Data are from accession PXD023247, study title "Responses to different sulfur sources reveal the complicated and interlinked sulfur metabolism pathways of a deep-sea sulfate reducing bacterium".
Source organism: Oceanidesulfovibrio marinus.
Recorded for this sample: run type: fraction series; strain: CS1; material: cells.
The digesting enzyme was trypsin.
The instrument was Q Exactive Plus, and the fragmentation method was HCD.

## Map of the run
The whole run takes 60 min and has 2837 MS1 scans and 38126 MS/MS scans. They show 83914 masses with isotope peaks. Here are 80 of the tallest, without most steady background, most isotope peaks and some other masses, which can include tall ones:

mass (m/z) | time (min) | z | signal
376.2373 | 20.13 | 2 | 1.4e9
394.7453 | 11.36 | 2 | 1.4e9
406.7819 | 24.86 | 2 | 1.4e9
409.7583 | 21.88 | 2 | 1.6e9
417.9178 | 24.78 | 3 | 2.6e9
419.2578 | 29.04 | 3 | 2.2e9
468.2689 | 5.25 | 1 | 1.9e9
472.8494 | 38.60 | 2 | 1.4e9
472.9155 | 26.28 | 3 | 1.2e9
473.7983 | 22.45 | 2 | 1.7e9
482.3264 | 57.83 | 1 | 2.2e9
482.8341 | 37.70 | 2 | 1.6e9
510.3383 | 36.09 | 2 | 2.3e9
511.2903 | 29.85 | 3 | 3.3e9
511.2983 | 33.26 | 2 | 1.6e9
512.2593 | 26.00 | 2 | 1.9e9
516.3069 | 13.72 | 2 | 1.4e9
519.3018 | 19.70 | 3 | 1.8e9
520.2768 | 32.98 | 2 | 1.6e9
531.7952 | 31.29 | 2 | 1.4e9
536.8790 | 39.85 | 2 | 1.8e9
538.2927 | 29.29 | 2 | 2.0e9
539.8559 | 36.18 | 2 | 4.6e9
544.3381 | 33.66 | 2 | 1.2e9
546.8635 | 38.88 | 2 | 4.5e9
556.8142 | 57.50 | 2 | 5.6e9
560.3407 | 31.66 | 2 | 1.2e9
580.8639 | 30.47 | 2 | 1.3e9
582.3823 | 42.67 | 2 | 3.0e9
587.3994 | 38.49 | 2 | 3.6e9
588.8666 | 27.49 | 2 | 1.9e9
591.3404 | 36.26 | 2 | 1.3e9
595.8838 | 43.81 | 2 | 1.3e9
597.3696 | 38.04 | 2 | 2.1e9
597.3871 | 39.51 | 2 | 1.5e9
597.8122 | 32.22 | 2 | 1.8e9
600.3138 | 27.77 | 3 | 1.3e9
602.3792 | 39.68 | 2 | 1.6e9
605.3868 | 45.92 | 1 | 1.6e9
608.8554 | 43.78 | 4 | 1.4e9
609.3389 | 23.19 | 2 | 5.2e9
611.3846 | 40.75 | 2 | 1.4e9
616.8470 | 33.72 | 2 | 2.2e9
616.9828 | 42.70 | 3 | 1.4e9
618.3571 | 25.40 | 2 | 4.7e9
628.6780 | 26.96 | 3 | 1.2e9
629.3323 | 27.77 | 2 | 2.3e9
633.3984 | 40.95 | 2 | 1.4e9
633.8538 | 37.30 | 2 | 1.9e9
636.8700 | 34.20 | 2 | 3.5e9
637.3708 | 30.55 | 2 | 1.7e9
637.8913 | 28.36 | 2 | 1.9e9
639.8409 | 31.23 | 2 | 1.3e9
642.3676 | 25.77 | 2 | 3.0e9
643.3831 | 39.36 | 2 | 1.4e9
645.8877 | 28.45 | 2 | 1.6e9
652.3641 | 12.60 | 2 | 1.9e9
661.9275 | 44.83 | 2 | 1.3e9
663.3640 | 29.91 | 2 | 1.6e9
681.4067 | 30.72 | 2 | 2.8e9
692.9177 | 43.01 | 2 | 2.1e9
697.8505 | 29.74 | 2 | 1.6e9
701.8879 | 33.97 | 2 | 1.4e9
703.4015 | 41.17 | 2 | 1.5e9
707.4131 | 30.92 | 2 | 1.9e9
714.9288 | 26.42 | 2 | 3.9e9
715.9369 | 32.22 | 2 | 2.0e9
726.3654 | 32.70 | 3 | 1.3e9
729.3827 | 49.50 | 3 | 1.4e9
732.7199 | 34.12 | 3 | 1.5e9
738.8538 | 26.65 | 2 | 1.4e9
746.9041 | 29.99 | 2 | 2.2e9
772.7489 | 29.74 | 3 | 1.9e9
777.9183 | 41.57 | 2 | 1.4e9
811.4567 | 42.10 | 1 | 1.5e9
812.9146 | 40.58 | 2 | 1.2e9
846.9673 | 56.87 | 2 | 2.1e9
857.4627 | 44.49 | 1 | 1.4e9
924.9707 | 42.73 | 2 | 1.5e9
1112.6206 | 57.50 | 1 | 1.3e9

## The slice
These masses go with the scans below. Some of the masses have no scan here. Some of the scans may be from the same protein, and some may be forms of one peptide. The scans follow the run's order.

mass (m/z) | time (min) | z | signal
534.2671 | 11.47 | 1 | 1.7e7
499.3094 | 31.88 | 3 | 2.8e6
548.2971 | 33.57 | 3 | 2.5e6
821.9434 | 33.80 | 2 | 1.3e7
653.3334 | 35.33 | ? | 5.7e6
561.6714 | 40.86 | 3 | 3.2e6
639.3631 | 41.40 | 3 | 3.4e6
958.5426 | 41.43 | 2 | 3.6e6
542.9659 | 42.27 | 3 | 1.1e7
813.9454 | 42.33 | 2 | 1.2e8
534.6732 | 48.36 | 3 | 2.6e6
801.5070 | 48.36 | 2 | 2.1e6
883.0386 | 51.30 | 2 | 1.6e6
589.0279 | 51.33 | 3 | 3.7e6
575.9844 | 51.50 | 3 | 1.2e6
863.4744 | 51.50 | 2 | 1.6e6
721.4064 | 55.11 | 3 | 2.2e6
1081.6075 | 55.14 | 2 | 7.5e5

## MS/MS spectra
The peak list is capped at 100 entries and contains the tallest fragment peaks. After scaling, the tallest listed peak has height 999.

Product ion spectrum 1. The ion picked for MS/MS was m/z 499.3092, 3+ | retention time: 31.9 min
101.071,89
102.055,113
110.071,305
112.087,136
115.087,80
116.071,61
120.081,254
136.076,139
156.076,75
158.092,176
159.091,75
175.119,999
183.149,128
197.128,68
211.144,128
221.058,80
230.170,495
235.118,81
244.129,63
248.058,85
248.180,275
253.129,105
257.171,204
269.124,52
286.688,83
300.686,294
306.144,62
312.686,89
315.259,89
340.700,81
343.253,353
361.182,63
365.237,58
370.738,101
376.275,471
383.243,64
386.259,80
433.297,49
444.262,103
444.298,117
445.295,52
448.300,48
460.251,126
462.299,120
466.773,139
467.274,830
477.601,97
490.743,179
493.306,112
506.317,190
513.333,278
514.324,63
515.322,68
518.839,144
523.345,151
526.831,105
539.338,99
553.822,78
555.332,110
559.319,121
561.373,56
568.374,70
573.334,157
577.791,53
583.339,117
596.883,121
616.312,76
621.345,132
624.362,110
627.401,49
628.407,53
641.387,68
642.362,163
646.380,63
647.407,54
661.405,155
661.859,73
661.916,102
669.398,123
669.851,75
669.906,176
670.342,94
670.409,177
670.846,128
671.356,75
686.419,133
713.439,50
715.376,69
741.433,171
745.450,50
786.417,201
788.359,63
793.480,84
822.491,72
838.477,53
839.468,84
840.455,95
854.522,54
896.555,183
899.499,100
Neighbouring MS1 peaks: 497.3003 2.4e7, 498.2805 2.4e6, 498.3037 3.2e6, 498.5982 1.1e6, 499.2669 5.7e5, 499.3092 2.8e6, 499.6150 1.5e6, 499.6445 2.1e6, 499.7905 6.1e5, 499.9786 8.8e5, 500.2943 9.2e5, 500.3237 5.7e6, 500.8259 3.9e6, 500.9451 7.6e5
Sequence: [+229.1629]-VDRPIIIVGER, secure, 99%
Source protein: Phage shock protein operon transcriptional activator (pspF, A0ABX6NK02)
Marked peaks: 175.119: y1 | 361.182: y3 | 460.251: y4 | 573.334: y5 | 686.419: y6 | 896.555: y8 | 526.831: y9++ | 444.262: b2 | 300.686: b3++ | 462.299: b6++ | 518.839: b7++ | 568.374: b8++ | 596.883: b9++ | 661.405: b10++ | 158.092: y1-NH3 | 669.398: y6-NH3 | 583.339: b3-NH3 | 340.700: b4-NH3++ | 793.480: b5-NH3 | 493.306: prec-H2O+++ | 102.055: imm(E) | 112.087: imm(R-NH3) | 230.170: intact tag

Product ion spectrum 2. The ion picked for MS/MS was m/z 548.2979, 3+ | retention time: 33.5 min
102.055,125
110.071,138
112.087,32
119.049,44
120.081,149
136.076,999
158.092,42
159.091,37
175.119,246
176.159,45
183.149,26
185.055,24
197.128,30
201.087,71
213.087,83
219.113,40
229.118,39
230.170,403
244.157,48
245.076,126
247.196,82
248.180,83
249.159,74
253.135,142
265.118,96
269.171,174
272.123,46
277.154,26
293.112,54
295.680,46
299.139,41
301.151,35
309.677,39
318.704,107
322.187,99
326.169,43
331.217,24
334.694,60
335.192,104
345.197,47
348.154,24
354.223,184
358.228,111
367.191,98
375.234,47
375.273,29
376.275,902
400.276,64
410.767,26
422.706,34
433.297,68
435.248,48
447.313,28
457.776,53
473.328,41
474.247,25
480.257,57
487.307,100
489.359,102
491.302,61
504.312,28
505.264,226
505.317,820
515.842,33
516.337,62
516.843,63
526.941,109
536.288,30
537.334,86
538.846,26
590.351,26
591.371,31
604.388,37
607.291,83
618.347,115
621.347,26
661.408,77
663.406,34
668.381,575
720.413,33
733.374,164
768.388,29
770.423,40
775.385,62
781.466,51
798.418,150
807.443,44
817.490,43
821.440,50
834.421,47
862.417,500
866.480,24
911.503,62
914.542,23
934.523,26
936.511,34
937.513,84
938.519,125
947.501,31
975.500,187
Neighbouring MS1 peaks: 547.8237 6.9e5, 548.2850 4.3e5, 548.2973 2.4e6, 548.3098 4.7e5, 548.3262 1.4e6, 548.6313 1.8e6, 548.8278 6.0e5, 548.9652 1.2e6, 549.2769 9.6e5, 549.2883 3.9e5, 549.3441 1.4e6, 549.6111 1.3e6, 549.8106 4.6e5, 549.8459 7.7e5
Sequence: [+229.1629]-QM[+15.9949]LDELYEK[+229.1629], secure, 99%
Source protein: Hydroxylamine oxidoreductase (E8L03_19655, A0ABX6NL64)
Marked peaks: 376.275: y1 | 505.317: y2 | 668.381: y3 | 334.694: y3++ | 781.466: y4 | 358.228: b1 | 505.264: b2 | 618.347: b3 | 733.374: b4 | 862.417: b5 | 975.500: b6 | 487.307: y2-H2O | 244.157: y2-H2O++ | 798.418: b5-CH4SO | 911.503: b6-CH4SO | 590.351: a3 | 834.421: a5 | 947.501: a6 | 229.118: int. LD | 245.076: int. DE | 249.159: int. LY-CO | 265.118: int. YE-CO | 277.154: int. LY | 293.112: int. YE | 102.055: imm(E) | 136.076: imm(Y) | 230.170: intact tag
Further peaks fit a co-eluting peptide: [+229.1629]-TFIESIR, 2+, precursor 547.82. Ions: 175.119: y1 | 375.234: y3 | 591.371: b3 | 720.413: b4 | 807.443: b5

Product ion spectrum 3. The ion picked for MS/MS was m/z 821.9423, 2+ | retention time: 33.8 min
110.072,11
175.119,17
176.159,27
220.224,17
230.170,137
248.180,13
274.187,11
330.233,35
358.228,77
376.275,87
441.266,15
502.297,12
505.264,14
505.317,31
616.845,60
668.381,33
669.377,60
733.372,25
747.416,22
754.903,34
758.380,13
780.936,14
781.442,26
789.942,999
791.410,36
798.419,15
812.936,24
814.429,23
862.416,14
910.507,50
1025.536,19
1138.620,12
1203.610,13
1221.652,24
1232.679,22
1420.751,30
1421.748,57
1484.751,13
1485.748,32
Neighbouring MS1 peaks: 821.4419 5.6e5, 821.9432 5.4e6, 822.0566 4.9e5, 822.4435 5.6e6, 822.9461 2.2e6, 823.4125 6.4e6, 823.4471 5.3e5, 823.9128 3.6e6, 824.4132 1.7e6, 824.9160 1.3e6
The same neutral mass as scan 2, in a different charge state and at about the same time. The peaks in common include scan 2's b1, b2, b4, b5, y1, y2 and y3.
Sequence: [+229.1629]-QM[+15.9949]LDELYEK[+229.1629], secure, 99%
Source protein: Hydroxylamine oxidoreductase (E8L03_19655, A0ABX6NL64)
Marked peaks: 376.275: y1 | 505.317: y2 | 668.381: y3 | 910.507: y5 | 1025.536: y6 | 1138.620: y7 | 358.228: b1 | 505.264: b2 | 733.372: b4 | 862.416: b5 | 1221.652: y8-CH4SO | 441.266: b2-CH4SO | 669.377: b4-CH4SO | 798.419: b5-CH4SO | 1203.610: b8-CH4SO | 330.233: a1 | 789.942: prec-CH4SO++ | 812.936: prec-H2O++ | 230.170: intact tag

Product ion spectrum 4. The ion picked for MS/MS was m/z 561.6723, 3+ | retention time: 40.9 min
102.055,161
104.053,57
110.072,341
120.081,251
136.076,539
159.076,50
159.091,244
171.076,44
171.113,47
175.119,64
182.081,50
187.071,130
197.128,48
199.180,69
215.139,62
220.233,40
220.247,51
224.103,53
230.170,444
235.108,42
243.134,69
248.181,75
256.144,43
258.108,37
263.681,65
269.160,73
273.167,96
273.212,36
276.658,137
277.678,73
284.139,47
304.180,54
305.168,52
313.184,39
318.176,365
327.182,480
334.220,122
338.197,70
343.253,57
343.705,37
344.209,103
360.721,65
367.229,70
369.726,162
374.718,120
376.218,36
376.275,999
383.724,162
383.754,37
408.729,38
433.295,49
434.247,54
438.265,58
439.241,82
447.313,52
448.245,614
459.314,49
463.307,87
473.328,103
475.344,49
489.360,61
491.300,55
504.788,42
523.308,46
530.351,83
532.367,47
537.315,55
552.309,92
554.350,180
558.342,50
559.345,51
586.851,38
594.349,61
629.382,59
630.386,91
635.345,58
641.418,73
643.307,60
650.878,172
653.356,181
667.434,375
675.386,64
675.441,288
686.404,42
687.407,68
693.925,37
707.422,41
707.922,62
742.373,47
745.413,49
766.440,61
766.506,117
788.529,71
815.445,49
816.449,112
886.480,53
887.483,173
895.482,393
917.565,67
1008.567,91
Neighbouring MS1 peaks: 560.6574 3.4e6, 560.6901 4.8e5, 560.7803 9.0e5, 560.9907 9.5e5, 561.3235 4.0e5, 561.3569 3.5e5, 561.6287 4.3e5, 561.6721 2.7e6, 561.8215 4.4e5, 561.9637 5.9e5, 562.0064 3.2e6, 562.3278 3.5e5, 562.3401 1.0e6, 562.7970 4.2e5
Sequence: [+229.1629]-HANTLEIIWK[+229.1629], secure, 99%
Source protein: Hydroxylamine oxidoreductase (E8L03_19655, A0ABX6NL64)
Marked peaks: 376.275: y1 | 675.441: y3 | 788.529: y4 | 917.565: y5 | 367.229: b1 | 438.265: b2 | 552.309: b3 | 276.658: b3++ | 653.356: b4 | 327.182: b4++ | 766.440: b5 | 383.724: b5++ | 895.482: b6 | 448.245: b6++ | 1008.567: b7 | 504.788: b7++ | 273.167: y2-NH3++ | 635.345: b4-H2O | 318.176: b4-H2O++ | 374.718: b5-H2O++ | 439.241: b6-H2O++ | 197.128: int. TL-H2O | 215.139: int. TL | 243.134: int. LE | 102.055: imm(E) | 110.072: imm(H) | 159.091: imm(W) | 230.170: intact tag

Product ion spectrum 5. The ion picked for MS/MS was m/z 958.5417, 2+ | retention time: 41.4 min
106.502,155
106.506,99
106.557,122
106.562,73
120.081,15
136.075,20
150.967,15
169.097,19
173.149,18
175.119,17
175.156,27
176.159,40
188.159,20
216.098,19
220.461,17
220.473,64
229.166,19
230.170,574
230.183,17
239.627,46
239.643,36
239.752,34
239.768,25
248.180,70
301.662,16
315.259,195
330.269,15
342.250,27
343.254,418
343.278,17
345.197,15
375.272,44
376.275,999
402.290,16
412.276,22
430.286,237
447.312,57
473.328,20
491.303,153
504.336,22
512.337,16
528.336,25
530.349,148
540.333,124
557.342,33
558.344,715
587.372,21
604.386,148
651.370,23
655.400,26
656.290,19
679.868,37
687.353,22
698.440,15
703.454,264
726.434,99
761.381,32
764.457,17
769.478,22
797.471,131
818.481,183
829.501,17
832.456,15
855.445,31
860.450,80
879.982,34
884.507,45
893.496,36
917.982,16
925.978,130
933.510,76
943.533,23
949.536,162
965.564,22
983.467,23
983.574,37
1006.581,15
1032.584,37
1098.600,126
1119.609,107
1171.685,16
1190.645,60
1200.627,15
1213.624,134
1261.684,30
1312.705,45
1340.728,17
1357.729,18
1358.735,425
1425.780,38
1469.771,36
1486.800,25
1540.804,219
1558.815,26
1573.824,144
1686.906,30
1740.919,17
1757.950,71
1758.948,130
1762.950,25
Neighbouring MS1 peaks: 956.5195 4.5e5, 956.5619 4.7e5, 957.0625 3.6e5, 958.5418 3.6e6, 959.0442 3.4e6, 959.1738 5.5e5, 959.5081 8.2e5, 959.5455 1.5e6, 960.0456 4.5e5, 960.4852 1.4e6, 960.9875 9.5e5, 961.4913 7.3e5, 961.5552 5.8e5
Sequence: [+229.1629]-ISQPAASVDDVLDK[+229.1629], secure, 99%
Source protein: DUF2339 domain-containing protein (E8L03_15255, A0ABX6NHT6)
Marked peaks: 376.275: y1 | 491.303: y2 | 604.386: y3 | 703.454: y4 | 818.481: y5 | 933.510: y6 | 1032.584: y7 | 1119.609: y8 | 1190.645: y9 | 1261.684: y10 | 1358.735: y11 | 679.868: y11++ | 1486.800: y12 | 1573.824: y13 | 343.254: b1 | 430.286: b2 | 558.344: b3 | 655.400: b4 | 726.434: b5 | 797.471: b6 | 884.507: b7 | 983.574: b8 | 1098.600: b9 | 1213.624: b10 | 1312.705: b11 | 1425.780: b12 | 1540.804: b13 | 1340.728: y11-H2O | 1469.771: y12-NH3 | 412.276: b2-H2O | 540.333: b3-H2O | 965.564: b8-H2O | 315.259: a1 | 402.290: a2 | 530.349: a3 | 698.440: a5 | 769.478: a6 | 949.536: prec-H2O++ | 169.097: int. PA | 216.098: int. SQ | 230.170: intact tag

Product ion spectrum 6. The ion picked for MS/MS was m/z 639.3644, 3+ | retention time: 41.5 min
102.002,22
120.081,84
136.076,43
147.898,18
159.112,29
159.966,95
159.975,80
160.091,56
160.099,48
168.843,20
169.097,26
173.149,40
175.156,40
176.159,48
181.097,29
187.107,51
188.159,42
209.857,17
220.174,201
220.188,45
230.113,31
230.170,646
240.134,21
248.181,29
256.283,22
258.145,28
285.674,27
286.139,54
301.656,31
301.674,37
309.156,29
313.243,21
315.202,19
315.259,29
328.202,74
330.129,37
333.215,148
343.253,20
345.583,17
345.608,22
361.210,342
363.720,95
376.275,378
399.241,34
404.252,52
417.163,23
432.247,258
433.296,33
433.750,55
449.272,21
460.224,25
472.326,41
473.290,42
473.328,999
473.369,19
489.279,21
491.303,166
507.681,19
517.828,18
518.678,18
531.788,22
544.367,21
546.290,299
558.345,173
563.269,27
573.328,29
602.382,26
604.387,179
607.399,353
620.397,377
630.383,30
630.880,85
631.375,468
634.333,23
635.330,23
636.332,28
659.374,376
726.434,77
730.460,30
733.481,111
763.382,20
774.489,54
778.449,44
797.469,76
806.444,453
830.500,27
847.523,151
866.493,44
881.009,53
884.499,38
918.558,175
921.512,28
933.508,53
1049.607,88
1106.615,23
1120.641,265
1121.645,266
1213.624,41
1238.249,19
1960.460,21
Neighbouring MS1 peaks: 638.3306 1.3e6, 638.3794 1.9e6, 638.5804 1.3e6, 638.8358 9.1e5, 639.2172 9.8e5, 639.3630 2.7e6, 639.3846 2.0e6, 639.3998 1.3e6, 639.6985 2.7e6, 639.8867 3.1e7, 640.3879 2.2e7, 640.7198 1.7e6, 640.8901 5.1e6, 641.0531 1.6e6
The same neutral mass as scan 5, at another charge and at about the same time. The peaks in common include scan 5's b5, b6, b7, b10, y1, y2, y3 and y6.
Sequence: [+229.1629]-ISQPAASVDDVLDK[+229.1629], probable, 90%
Source protein: DUF2339 domain-containing protein (E8L03_15255, A0ABX6NHT6)
Marked peaks: 376.275: y1 | 491.303: y2 | 604.387: y3 | 933.508: y6 | 343.253: b1 | 558.345: b3 | 726.434: b5 | 797.469: b6 | 884.499: b7 | 1213.624: b10 | 473.290: y2-H2O | 866.493: b7-H2O | 315.259: a1 | 230.170: intact tag
Further peaks fit a co-eluting peptide: [+229.1629]-MANIFPK[+229.1629], 2+, precursor 639.89. Ions: 432.247: b2 | 473.328: y2 | 546.290: b3 | 620.397: y3 | 659.374: b4 | 733.481: y4 | 806.444: b5 | 847.523: y5 | 918.558: y6

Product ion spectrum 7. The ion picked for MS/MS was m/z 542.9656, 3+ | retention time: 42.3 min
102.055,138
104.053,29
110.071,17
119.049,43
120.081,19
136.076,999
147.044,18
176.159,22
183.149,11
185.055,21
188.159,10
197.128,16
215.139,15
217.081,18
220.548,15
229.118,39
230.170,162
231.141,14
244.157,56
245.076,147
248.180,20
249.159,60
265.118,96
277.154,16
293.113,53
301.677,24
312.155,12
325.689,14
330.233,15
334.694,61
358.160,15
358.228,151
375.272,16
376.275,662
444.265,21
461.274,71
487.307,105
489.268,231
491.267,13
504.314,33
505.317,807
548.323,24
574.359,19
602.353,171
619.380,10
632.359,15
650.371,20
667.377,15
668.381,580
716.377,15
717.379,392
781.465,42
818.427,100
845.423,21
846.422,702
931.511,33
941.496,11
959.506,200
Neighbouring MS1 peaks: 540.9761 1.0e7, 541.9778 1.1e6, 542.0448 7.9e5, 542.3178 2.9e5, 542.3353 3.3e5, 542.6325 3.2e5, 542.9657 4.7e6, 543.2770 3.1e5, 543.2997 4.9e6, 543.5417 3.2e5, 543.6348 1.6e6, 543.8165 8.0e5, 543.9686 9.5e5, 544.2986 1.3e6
Relative to scan 3, this peptide measures about 16.00 Da lighter. Shared peaks include that scan's b1, y1, y2 and y3. Shifted by that mass: scan 3's b2 to 489.268, b4 to 717.379, b5 to 846.422.
Sequence: [+229.1629]-QMLDELYEK[+229.1629], secure, 99%
Source protein: Hydroxylamine oxidoreductase (E8L03_19655, A0ABX6NL64)
Marked peaks: 376.275: y1 | 505.317: y2 | 668.381: y3 | 334.694: y3++ | 781.465: y4 | 358.228: b1 | 489.268: b2 | 602.353: b3 | 717.379: b4 | 846.422: b5 | 959.506: b6 | 487.307: y2-H2O | 244.157: y2-H2O++ | 650.371: y3-H2O | 325.689: y3-H2O++ | 941.496: b6-H2O | 330.233: a1 | 461.274: a2 | 574.359: a3 | 818.427: a5 | 931.511: a6 | 217.081: int. DE-CO | 229.118: int. LD | 245.076: int. DE | 249.159: int. LY-CO | 265.118: int. YE-CO | 277.154: int. LY | 293.113: int. YE | 358.160: int. LDE | 102.055: imm(E) | 104.053: imm(M) | 136.076: imm(Y) | 230.170: intact tag

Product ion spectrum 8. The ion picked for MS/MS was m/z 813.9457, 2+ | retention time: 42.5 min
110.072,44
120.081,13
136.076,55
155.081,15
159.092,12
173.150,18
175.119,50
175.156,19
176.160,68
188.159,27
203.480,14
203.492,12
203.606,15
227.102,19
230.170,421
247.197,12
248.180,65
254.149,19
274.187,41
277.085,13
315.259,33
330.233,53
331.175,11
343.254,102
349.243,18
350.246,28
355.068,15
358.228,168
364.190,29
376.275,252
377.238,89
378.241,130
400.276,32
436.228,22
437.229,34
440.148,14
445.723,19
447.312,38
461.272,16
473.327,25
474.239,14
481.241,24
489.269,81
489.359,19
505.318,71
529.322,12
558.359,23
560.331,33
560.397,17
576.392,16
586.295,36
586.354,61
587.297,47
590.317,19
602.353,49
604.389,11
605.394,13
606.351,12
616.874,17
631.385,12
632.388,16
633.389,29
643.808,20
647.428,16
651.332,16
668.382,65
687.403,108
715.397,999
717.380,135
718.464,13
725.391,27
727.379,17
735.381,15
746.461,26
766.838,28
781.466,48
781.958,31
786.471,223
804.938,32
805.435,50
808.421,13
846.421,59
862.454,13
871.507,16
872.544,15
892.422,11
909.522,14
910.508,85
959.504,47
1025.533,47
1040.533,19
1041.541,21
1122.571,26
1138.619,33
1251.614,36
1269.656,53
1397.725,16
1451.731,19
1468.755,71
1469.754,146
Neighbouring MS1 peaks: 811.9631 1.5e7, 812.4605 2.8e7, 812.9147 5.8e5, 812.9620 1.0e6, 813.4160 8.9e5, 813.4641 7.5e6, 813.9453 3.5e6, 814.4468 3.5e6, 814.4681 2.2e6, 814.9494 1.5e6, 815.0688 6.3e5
The same neutral mass as scan 7, at another charge and at about the same time. The peaks in common include scan 7's b3, b4, b5, b6, y1, y2, y3 and y4.
Sequence: [+229.1629]-QMLDELYEK[+229.1629], secure, 99%
Source protein: Hydroxylamine oxidoreductase (E8L03_19655, A0ABX6NL64)
Marked peaks: 376.275: y1 | 505.318: y2 | 668.382: y3 | 781.466: y4 | 910.508: y5 | 1025.533: y6 | 1138.619: y7 | 1269.656: y8 | 358.228: b1 | 489.269: b2 | 602.353: b3 | 717.380: b4 | 846.421: b5 | 959.504: b6 | 1122.571: b7 | 1251.614: b8 | 330.233: a1 | 461.272: a2 | 804.938: prec-H2O++ | 805.435: prec-NH3++ | 136.076: imm(Y) | 230.170: intact tag

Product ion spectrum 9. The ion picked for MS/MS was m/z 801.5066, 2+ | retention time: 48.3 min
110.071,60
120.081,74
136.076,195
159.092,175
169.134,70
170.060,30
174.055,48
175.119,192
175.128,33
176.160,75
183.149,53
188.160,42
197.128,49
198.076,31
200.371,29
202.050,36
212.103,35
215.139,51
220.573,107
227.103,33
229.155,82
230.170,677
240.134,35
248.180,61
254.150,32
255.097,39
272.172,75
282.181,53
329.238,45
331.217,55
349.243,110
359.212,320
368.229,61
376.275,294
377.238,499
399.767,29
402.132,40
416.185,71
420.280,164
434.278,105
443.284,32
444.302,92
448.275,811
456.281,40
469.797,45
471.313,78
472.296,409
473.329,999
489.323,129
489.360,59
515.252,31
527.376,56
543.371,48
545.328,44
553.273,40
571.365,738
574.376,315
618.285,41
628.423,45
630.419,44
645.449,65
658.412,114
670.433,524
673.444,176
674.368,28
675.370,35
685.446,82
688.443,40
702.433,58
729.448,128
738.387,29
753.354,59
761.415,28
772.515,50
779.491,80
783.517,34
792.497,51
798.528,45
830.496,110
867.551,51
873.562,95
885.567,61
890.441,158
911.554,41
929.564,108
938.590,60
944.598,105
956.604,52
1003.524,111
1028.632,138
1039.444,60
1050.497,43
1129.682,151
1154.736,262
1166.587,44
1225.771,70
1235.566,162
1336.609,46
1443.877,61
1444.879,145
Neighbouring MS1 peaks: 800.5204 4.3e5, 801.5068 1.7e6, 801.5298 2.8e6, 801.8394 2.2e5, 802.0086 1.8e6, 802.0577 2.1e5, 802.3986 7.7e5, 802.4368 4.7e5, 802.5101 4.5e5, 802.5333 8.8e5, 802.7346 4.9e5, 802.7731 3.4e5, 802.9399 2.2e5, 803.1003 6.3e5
Sequence: [+229.1629]-FAPIATVVTPK[+229.1629], secure, 99%
Source protein: Hydroxylamine oxidoreductase (E8L03_19655, A0ABX6NL64)
Marked peaks: 376.275: y1 | 473.329: y2 | 574.376: y3 | 673.444: y4 | 772.515: y5 | 873.562: y6 | 944.598: y7 | 1154.736: y9 | 1225.771: y10 | 377.238: b1 | 448.275: b2 | 545.328: b3 | 658.412: b4 | 729.448: b5 | 830.496: b6 | 929.564: b7 | 1028.632: b8 | 1129.682: b9 | 911.554: b7-H2O | 349.243: a1 | 420.280: a2 | 630.419: a4 | 792.497: prec-H2O++ | 282.181: int. API | 120.081: imm(F) | 230.170: intact tag

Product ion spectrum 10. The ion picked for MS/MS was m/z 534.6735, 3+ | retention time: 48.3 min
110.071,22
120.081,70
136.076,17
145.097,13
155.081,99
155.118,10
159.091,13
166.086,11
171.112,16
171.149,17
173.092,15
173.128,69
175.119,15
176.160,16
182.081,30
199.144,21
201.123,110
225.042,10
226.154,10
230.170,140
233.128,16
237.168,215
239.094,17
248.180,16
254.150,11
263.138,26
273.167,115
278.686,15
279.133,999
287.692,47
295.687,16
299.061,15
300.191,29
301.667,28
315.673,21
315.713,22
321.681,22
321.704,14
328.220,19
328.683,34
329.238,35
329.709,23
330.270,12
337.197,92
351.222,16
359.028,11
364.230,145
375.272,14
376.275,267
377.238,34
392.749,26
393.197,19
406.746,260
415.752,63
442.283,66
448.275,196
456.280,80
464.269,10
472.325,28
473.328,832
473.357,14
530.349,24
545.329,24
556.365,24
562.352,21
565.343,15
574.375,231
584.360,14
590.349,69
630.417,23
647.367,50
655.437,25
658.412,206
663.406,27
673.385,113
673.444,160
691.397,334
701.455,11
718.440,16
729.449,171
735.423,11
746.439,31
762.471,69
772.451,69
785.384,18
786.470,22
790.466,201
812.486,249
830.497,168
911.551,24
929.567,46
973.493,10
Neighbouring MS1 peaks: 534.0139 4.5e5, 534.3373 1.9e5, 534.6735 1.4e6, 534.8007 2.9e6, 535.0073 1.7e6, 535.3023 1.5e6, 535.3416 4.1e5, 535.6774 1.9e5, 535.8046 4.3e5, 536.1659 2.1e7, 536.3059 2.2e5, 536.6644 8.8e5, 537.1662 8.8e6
The same neutral mass as scan 9, in a different charge state and at about the same time. Shared peaks include that scan's b4, b5, b6, b7, y1, y2, y3 and y4.
Sequence: [+229.1629]-FAPIATVVTPK[+229.1629], secure, 99%
Source protein: Hydroxylamine oxidoreductase (E8L03_19655, A0ABX6NL64)
Marked peaks: 376.275: y1 | 473.328: y2 | 237.168: y2++ | 574.375: y3 | 287.692: y3++ | 673.444: y4 | 377.238: b1 | 448.275: b2 | 545.329: b3 | 658.412: b4 | 729.449: b5 | 830.497: b6 | 929.567: b7 | 556.365: y3-H2O | 278.686: y3-H2O++ | 655.437: y4-H2O | 328.220: y4-H2O++ | 812.486: b6-H2O | 911.551: b7-H2O | 630.417: a4 | 701.455: a5 | 145.097: int. AT-CO | 155.081: int. AT-H2O | 171.149: int. VV-CO | 173.092: int. AT | 173.128: int. TV-CO | 199.144: int. VV | 201.123: int. TV | 300.191: int. TVV | 120.081: imm(F) | 230.170: intact tag

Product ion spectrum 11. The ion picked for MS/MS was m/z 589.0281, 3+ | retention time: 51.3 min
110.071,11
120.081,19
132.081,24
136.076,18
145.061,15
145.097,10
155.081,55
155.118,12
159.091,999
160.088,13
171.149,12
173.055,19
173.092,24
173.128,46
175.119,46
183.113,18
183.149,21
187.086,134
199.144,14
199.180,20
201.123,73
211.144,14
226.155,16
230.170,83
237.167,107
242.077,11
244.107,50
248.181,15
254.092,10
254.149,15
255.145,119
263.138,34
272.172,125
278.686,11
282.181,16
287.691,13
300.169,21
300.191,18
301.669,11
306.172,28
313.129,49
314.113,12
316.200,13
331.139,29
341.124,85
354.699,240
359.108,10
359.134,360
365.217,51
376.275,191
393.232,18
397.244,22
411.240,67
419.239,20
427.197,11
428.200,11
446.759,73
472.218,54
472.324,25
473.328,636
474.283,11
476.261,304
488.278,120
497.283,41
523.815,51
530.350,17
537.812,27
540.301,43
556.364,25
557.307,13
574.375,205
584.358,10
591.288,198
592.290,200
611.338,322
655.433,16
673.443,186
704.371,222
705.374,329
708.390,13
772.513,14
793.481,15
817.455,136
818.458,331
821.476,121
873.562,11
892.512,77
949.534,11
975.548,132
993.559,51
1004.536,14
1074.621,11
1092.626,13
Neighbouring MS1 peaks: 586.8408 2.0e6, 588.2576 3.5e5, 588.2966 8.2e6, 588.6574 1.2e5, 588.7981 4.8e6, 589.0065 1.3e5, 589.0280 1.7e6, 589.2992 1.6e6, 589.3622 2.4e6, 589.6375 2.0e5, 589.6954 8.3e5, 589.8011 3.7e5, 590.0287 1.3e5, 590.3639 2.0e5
Relative to scan 10, the neutral mass is about 163.06 Da heavier. Recurring here: scan 10's y1, y2, y2++, y3, y3++ and y4. Shifted by that mass: scan 10's b1 to 540.301 (b2 here), b2 to 611.338 (b3 here), b3 to 708.390 (b4 here), b4 to 821.476 (b5 here), b5 to 892.512 (b6 here).
Sequence: [+229.1629]-YFAPIATVVTPK[+229.1629], secure, 99%
Source protein: Hydroxylamine oxidoreductase (E8L03_19655, A0ABX6NL64)
Marked peaks: 376.275: y1 | 473.328: y2 | 237.167: y2++ | 574.375: y3 | 287.691: y3++ | 673.443: y4 | 772.513: y5 | 873.562: y6 | 393.232: b1 | 540.301: b2 | 611.338: b3 | 708.390: b4 | 821.476: b5 | 892.512: b6 | 993.559: b7 | 1092.626: b8 | 556.364: y3-H2O | 278.686: y3-H2O++ | 655.433: y4-H2O | 975.548: b7-H2O | 1074.621: b8-H2O | 793.481: a5 | 282.181: int. API | 300.191: int. TVV | 397.244: int. VVTP | 120.081: imm(F) | 136.076: imm(Y) | 230.170: intact tag

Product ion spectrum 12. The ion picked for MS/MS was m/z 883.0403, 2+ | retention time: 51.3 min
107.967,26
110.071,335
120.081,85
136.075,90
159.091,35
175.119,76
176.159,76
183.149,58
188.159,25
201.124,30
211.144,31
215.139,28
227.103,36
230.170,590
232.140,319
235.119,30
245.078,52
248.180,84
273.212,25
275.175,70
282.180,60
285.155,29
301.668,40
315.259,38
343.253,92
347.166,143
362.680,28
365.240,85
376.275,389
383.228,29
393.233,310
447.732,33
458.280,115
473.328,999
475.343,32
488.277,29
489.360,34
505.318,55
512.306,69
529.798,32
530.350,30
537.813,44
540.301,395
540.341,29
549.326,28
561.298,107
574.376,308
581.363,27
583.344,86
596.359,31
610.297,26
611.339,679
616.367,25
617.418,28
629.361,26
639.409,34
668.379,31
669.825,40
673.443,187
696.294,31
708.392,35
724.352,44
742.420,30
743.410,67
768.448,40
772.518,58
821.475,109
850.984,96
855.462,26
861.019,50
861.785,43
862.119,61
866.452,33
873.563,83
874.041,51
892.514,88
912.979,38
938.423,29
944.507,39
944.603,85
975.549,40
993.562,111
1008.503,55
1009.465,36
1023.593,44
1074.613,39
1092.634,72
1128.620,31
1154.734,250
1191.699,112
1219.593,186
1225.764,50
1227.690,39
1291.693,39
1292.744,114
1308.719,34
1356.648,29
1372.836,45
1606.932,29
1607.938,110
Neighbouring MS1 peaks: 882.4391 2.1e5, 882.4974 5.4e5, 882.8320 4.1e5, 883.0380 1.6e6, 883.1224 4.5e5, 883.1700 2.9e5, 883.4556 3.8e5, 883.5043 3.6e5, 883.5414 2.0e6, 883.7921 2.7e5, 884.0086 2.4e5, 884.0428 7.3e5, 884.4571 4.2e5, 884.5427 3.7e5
Same neutral mass as scan 11, in a different charge state and at about the same time. Recurring here: scan 11's b7, b8, y1, y2, y3, y4, y5 and y6.
Sequence: [+229.1629]-YFAPIATVVTPK[+229.1629], secure, 99%
Source protein: Hydroxylamine oxidoreductase (E8L03_19655, A0ABX6NL64)
Marked peaks: 376.275: y1 | 473.328: y2 | 574.376: y3 | 673.443: y4 | 772.518: y5 | 873.563: y6 | 944.603: y7 | 1154.734: y9 | 1225.764: y10 | 1372.836: y11 | 393.233: b1 | 540.301: b2 | 611.339: b3 | 708.392: b4 | 821.475: b5 | 892.514: b6 | 993.562: b7 | 1092.634: b8 | 1191.699: b9 | 1292.744: b10 | 975.549: b7-H2O | 1074.613: b8-H2O | 365.240: a1 | 512.306: a2 | 583.344: a3 | 183.149: int. PI-CO | 201.124: int. TV | 211.144: int. PI | 282.180: int. API | 383.228: int. PIAT | 581.363: int. PIATVV | 120.081: imm(F) | 136.075: imm(Y) | 230.170: intact tag

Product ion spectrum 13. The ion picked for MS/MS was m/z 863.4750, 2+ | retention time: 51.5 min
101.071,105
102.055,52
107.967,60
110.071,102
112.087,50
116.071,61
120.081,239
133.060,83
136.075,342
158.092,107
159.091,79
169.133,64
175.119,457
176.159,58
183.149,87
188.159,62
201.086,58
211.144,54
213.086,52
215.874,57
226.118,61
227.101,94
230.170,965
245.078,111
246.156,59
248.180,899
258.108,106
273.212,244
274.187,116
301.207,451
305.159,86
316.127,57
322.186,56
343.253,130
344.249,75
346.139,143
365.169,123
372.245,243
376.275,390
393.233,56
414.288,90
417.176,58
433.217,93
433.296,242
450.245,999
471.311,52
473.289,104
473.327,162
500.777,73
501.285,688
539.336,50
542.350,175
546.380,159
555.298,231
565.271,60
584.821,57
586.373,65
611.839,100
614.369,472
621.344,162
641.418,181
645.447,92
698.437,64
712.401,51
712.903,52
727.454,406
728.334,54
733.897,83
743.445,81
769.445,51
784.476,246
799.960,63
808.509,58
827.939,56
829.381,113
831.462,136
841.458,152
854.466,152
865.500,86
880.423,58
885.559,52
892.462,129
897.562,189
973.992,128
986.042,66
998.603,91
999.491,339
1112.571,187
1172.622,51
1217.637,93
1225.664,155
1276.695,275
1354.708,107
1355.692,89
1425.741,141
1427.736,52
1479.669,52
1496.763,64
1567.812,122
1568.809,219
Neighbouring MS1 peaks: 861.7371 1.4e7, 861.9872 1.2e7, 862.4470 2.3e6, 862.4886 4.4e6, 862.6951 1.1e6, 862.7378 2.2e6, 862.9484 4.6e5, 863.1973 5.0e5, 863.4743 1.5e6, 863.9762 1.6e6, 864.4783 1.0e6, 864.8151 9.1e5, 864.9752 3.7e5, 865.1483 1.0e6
Sequence: [+229.1629]-AAELLGLTYDQFR, secure, 99%
Source protein: Phage shock protein operon transcriptional activator (pspF, A0ABX6NK02)
Marked peaks: 175.119: y1 | 322.186: y2 | 450.245: y3 | 565.271: y4 | 728.334: y5 | 829.381: y6 | 999.491: y8 | 1112.571: y9 | 1225.664: y10 | 1354.708: y11 | 1425.741: y12 | 301.207: b1 | 372.245: b2 | 501.285: b3 | 614.369: b4 | 727.454: b5 | 784.476: b6 | 897.562: b7 | 998.603: b8 | 1276.695: b10 | 158.092: y1-NH3 | 305.159: y2-NH3 | 433.217: y3-NH3 | 273.212: a1 | 344.249: a2 | 473.289: a3 | 586.373: a4 | 854.466: prec-H2O++ | 201.086: int. AE | 101.071: imm(Q) | 102.055: imm(E) | 112.087: imm(R-NH3) | 120.081: imm(F) | 136.075: imm(Y) | 230.170: intact tag

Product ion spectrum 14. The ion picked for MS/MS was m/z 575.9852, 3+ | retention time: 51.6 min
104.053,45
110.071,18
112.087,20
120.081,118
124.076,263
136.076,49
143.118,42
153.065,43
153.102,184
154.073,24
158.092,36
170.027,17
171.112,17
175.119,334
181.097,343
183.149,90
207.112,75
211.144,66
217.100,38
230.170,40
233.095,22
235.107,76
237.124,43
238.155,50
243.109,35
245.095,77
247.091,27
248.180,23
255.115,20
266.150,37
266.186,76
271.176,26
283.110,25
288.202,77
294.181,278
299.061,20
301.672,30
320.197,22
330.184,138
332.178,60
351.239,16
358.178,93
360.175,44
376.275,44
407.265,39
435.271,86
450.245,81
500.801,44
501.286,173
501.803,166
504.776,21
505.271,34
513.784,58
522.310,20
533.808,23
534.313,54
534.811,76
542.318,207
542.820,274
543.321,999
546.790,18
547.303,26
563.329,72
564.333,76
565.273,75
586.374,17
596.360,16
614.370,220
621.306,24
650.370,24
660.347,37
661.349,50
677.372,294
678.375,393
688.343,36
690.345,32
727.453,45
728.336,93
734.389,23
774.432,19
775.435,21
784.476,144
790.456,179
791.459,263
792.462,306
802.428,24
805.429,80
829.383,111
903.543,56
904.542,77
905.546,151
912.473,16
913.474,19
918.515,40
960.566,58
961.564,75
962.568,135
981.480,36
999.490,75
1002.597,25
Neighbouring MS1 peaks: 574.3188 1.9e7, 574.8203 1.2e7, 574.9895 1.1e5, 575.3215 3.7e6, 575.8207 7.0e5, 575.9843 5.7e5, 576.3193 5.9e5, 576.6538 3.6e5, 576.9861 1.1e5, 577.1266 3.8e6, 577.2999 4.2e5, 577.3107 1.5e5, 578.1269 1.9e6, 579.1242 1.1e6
Same neutral mass as scan 13, in a different charge state and at about the same time. The peaks in common include scan 13's b5, b6, y1, y3, y4, y5, y6 and y8.
Sequence: [+229.1629]-AAELLGLTYDQFR, secure, 99%
Source protein: Phage shock protein operon transcriptional activator (pspF, A0ABX6NK02)
Marked peaks: 175.119: y1 | 450.245: y3 | 565.273: y4 | 728.336: y5 | 829.383: y6 | 999.490: y8 | 501.286: b3 | 614.370: b4 | 727.453: b5 | 784.476: b6 | 158.092: y1-NH3 | 981.480: y8-H2O | 596.360: b4-H2O | 586.374: a4 | 112.087: imm(R-NH3) | 120.081: imm(F) | 136.076: imm(Y) | 230.170: intact tag

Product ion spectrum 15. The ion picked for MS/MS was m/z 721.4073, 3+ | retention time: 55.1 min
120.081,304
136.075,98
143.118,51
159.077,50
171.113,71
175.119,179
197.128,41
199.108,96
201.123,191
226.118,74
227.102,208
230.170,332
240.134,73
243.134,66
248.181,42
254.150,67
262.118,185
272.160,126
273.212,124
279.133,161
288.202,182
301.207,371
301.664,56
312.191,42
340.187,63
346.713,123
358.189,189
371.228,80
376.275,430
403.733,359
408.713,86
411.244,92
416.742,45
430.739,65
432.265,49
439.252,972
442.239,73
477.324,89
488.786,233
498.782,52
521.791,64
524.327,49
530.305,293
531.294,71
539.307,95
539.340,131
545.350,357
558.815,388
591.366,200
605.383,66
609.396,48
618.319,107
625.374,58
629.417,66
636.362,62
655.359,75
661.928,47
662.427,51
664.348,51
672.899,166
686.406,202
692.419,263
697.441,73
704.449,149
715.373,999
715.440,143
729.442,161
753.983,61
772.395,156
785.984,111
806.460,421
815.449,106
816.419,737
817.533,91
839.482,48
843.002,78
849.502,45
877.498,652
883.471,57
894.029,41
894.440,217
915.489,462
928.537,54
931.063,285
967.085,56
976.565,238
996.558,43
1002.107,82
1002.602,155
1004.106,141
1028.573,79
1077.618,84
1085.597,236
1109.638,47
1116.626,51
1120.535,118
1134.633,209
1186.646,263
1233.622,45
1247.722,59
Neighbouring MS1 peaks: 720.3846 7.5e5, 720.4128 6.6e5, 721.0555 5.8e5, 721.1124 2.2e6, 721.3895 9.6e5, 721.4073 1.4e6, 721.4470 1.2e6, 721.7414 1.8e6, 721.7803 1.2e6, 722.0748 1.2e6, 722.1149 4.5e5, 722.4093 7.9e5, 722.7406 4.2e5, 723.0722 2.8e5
Sequence: [+229.1629]-TTLFNAVTGLVTPSGGEIR, secure, 99%
Source protein: ABC transporter ATP-binding protein (livG, A0A6P1ZK91)
Marked peaks: 175.119: y1 | 288.202: y2 | 531.294: y5 | 618.319: y6 | 715.373: y7 | 358.189: y7++ | 816.419: y8 | 408.713: y8++ | 915.489: y9 | 1028.573: y10 | 1085.597: y11 | 1186.646: y12 | 432.265: b2 | 545.350: b3 | 692.419: b4 | 806.460: b5 | 877.498: b6 | 976.565: b7 | 1077.618: b8 | 1134.633: b9 | 1247.722: b10 | 1116.626: b9-H2O | 849.502: a6 | 254.150: int. AVT-H2O | 272.160: int. AVT | 371.228: int. VTGL | 120.081: imm(F) | 230.170: intact tag
Further peaks fit a co-eluting peptide: [+229.1629]-GETFTEPELLEFYK[+229.1629], 3+, precursor 721.05. Ions: 376.275: y1 | 539.340: y2 | 664.348: b4 | 686.406: y3 | 815.449: y4 | 894.440: b6 | 928.537: y5 | 1120.535: b8 | 1233.622: b9

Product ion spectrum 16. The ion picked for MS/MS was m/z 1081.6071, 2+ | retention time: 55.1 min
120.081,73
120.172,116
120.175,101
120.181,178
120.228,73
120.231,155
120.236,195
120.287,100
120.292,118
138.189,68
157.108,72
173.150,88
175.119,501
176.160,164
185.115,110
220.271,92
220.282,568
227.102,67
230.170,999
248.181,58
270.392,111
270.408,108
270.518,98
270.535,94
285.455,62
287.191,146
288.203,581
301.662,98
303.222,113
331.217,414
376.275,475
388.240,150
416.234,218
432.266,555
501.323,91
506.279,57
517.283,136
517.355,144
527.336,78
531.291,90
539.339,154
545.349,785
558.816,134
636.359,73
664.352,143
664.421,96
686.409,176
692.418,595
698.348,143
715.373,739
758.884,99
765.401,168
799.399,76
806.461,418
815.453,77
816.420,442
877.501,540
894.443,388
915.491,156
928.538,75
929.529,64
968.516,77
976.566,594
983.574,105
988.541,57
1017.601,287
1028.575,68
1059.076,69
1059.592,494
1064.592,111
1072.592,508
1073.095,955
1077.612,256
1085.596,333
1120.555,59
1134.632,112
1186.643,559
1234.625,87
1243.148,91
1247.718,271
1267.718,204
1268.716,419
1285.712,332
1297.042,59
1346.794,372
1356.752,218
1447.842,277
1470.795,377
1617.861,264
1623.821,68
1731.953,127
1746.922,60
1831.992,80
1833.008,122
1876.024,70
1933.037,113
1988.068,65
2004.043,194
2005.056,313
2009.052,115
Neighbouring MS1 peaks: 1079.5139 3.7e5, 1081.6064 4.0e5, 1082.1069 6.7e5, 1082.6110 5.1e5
Same neutral mass as scan 15, at another charge and at about the same time. Recurring here: that scan's y2, y5, y7, y8, y9, y10, y11 and y12.
Sequence: [+229.1629]-TTLFNAVTGLVTPSGGEIR, secure, 99%
Source protein: ABC transporter ATP-binding protein (livG, A0A6P1ZK91)
Marked peaks: 175.119: y1 | 288.203: y2 | 531.291: y5 | 715.373: y7 | 816.420: y8 | 915.491: y9 | 1028.575: y10 | 1085.596: y11 | 1186.643: y12 | 1285.712: y13 | 1356.752: y14 | 1470.795: y15 | 1617.861: y16 | 1831.992: y18 | 331.217: b1 | 432.266: b2 | 545.349: b3 | 692.418: b4 | 806.461: b5 | 877.501: b6 | 976.566: b7 | 1077.612: b8 | 1134.632: b9 | 1247.718: b10 | 1346.794: b11 | 1447.842: b12 | 157.108: y1-H2O | 698.348: y7-NH3 | 799.399: y8-NH3 | 506.279: y10-NH3++ | 527.336: b3-H2O | 303.222: a1 | 517.355: a3 | 664.421: a4 | 1072.592: prec-H2O++ | 1073.095: prec-NH3++ | 120.081: imm(F) | 230.170: intact tag | 1833.008: y18 M+1
Further peaks fit a co-eluting peptide: [+229.1629]-GETFTEPELLEFYK[+229.1629], 2+, precursor 1081.08. Ions: 376.275: y1 | 416.234: b2 | 517.283: b3 | 539.339: y2 | 664.352: b4 | 686.409: y3 | 765.401: b5 | 815.453: y4 | 894.443: b6 | 928.538: y5 | 1267.718: y8

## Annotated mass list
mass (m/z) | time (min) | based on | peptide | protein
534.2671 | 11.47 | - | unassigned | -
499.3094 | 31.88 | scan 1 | [+229.1629]-VDRPIIIVGER | pspF
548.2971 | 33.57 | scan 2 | [+229.1629]-QM[+15.9949]LDELYEK[+229.1629] | Hydroxylamine oxidoreductase (A0ABX6NL64)
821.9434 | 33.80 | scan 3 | [+229.1629]-QM[+15.9949]LDELYEK[+229.1629] | Hydroxylamine oxidoreductase (A0ABX6NL64)
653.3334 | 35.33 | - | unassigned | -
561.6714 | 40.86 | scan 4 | [+229.1629]-HANTLEIIWK[+229.1629] | Hydroxylamine oxidoreductase (A0ABX6NL64)
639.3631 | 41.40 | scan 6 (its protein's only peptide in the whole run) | [+229.1629]-ISQPAASVDDVLDK[+229.1629] | DUF2339 domain-containing protein (A0ABX6NHT6) (rests on one peptide)
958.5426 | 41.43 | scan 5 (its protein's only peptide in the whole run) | [+229.1629]-ISQPAASVDDVLDK[+229.1629] | DUF2339 domain-containing protein (A0ABX6NHT6) (rests on one peptide)
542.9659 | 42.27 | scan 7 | [+229.1629]-QMLDELYEK[+229.1629] | Hydroxylamine oxidoreductase (A0ABX6NL64)
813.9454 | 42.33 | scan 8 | [+229.1629]-QMLDELYEK[+229.1629] | Hydroxylamine oxidoreductase (A0ABX6NL64)
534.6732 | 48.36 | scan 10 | [+229.1629]-FAPIATVVTPK[+229.1629] | Hydroxylamine oxidoreductase (A0ABX6NL64)
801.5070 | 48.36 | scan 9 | [+229.1629]-FAPIATVVTPK[+229.1629] | Hydroxylamine oxidoreductase (A0ABX6NL64)
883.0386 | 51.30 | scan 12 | [+229.1629]-YFAPIATVVTPK[+229.1629] | Hydroxylamine oxidoreductase (A0ABX6NL64)
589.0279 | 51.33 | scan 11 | [+229.1629]-YFAPIATVVTPK[+229.1629] | Hydroxylamine oxidoreductase (A0ABX6NL64)
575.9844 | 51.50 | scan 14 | [+229.1629]-AAELLGLTYDQFR | pspF
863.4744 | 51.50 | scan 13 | [+229.1629]-AAELLGLTYDQFR | pspF
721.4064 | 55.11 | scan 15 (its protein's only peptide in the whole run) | [+229.1629]-TTLFNAVTGLVTPSGGEIR | livG (rests on one peptide)
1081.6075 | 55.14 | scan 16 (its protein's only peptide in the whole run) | [+229.1629]-TTLFNAVTGLVTPSGGEIR | livG (rests on one peptide)

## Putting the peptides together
- Scans 1, 13 and 14: 2 peptides of Phage shock protein operon transcriptional activator (pspF, A0ABX6NK02). These scans cover residues 33-43 and 337-349 of its 366 residues.
- Scans 2, 3, 4, 7, 8, 9, 10, 11 and 12: 4 peptides of Hydroxylamine oxidoreductase (E8L03_19655, A0ABX6NL64). These scans cover residues 84-95, 113-122 and 339-347 of its 440 residues.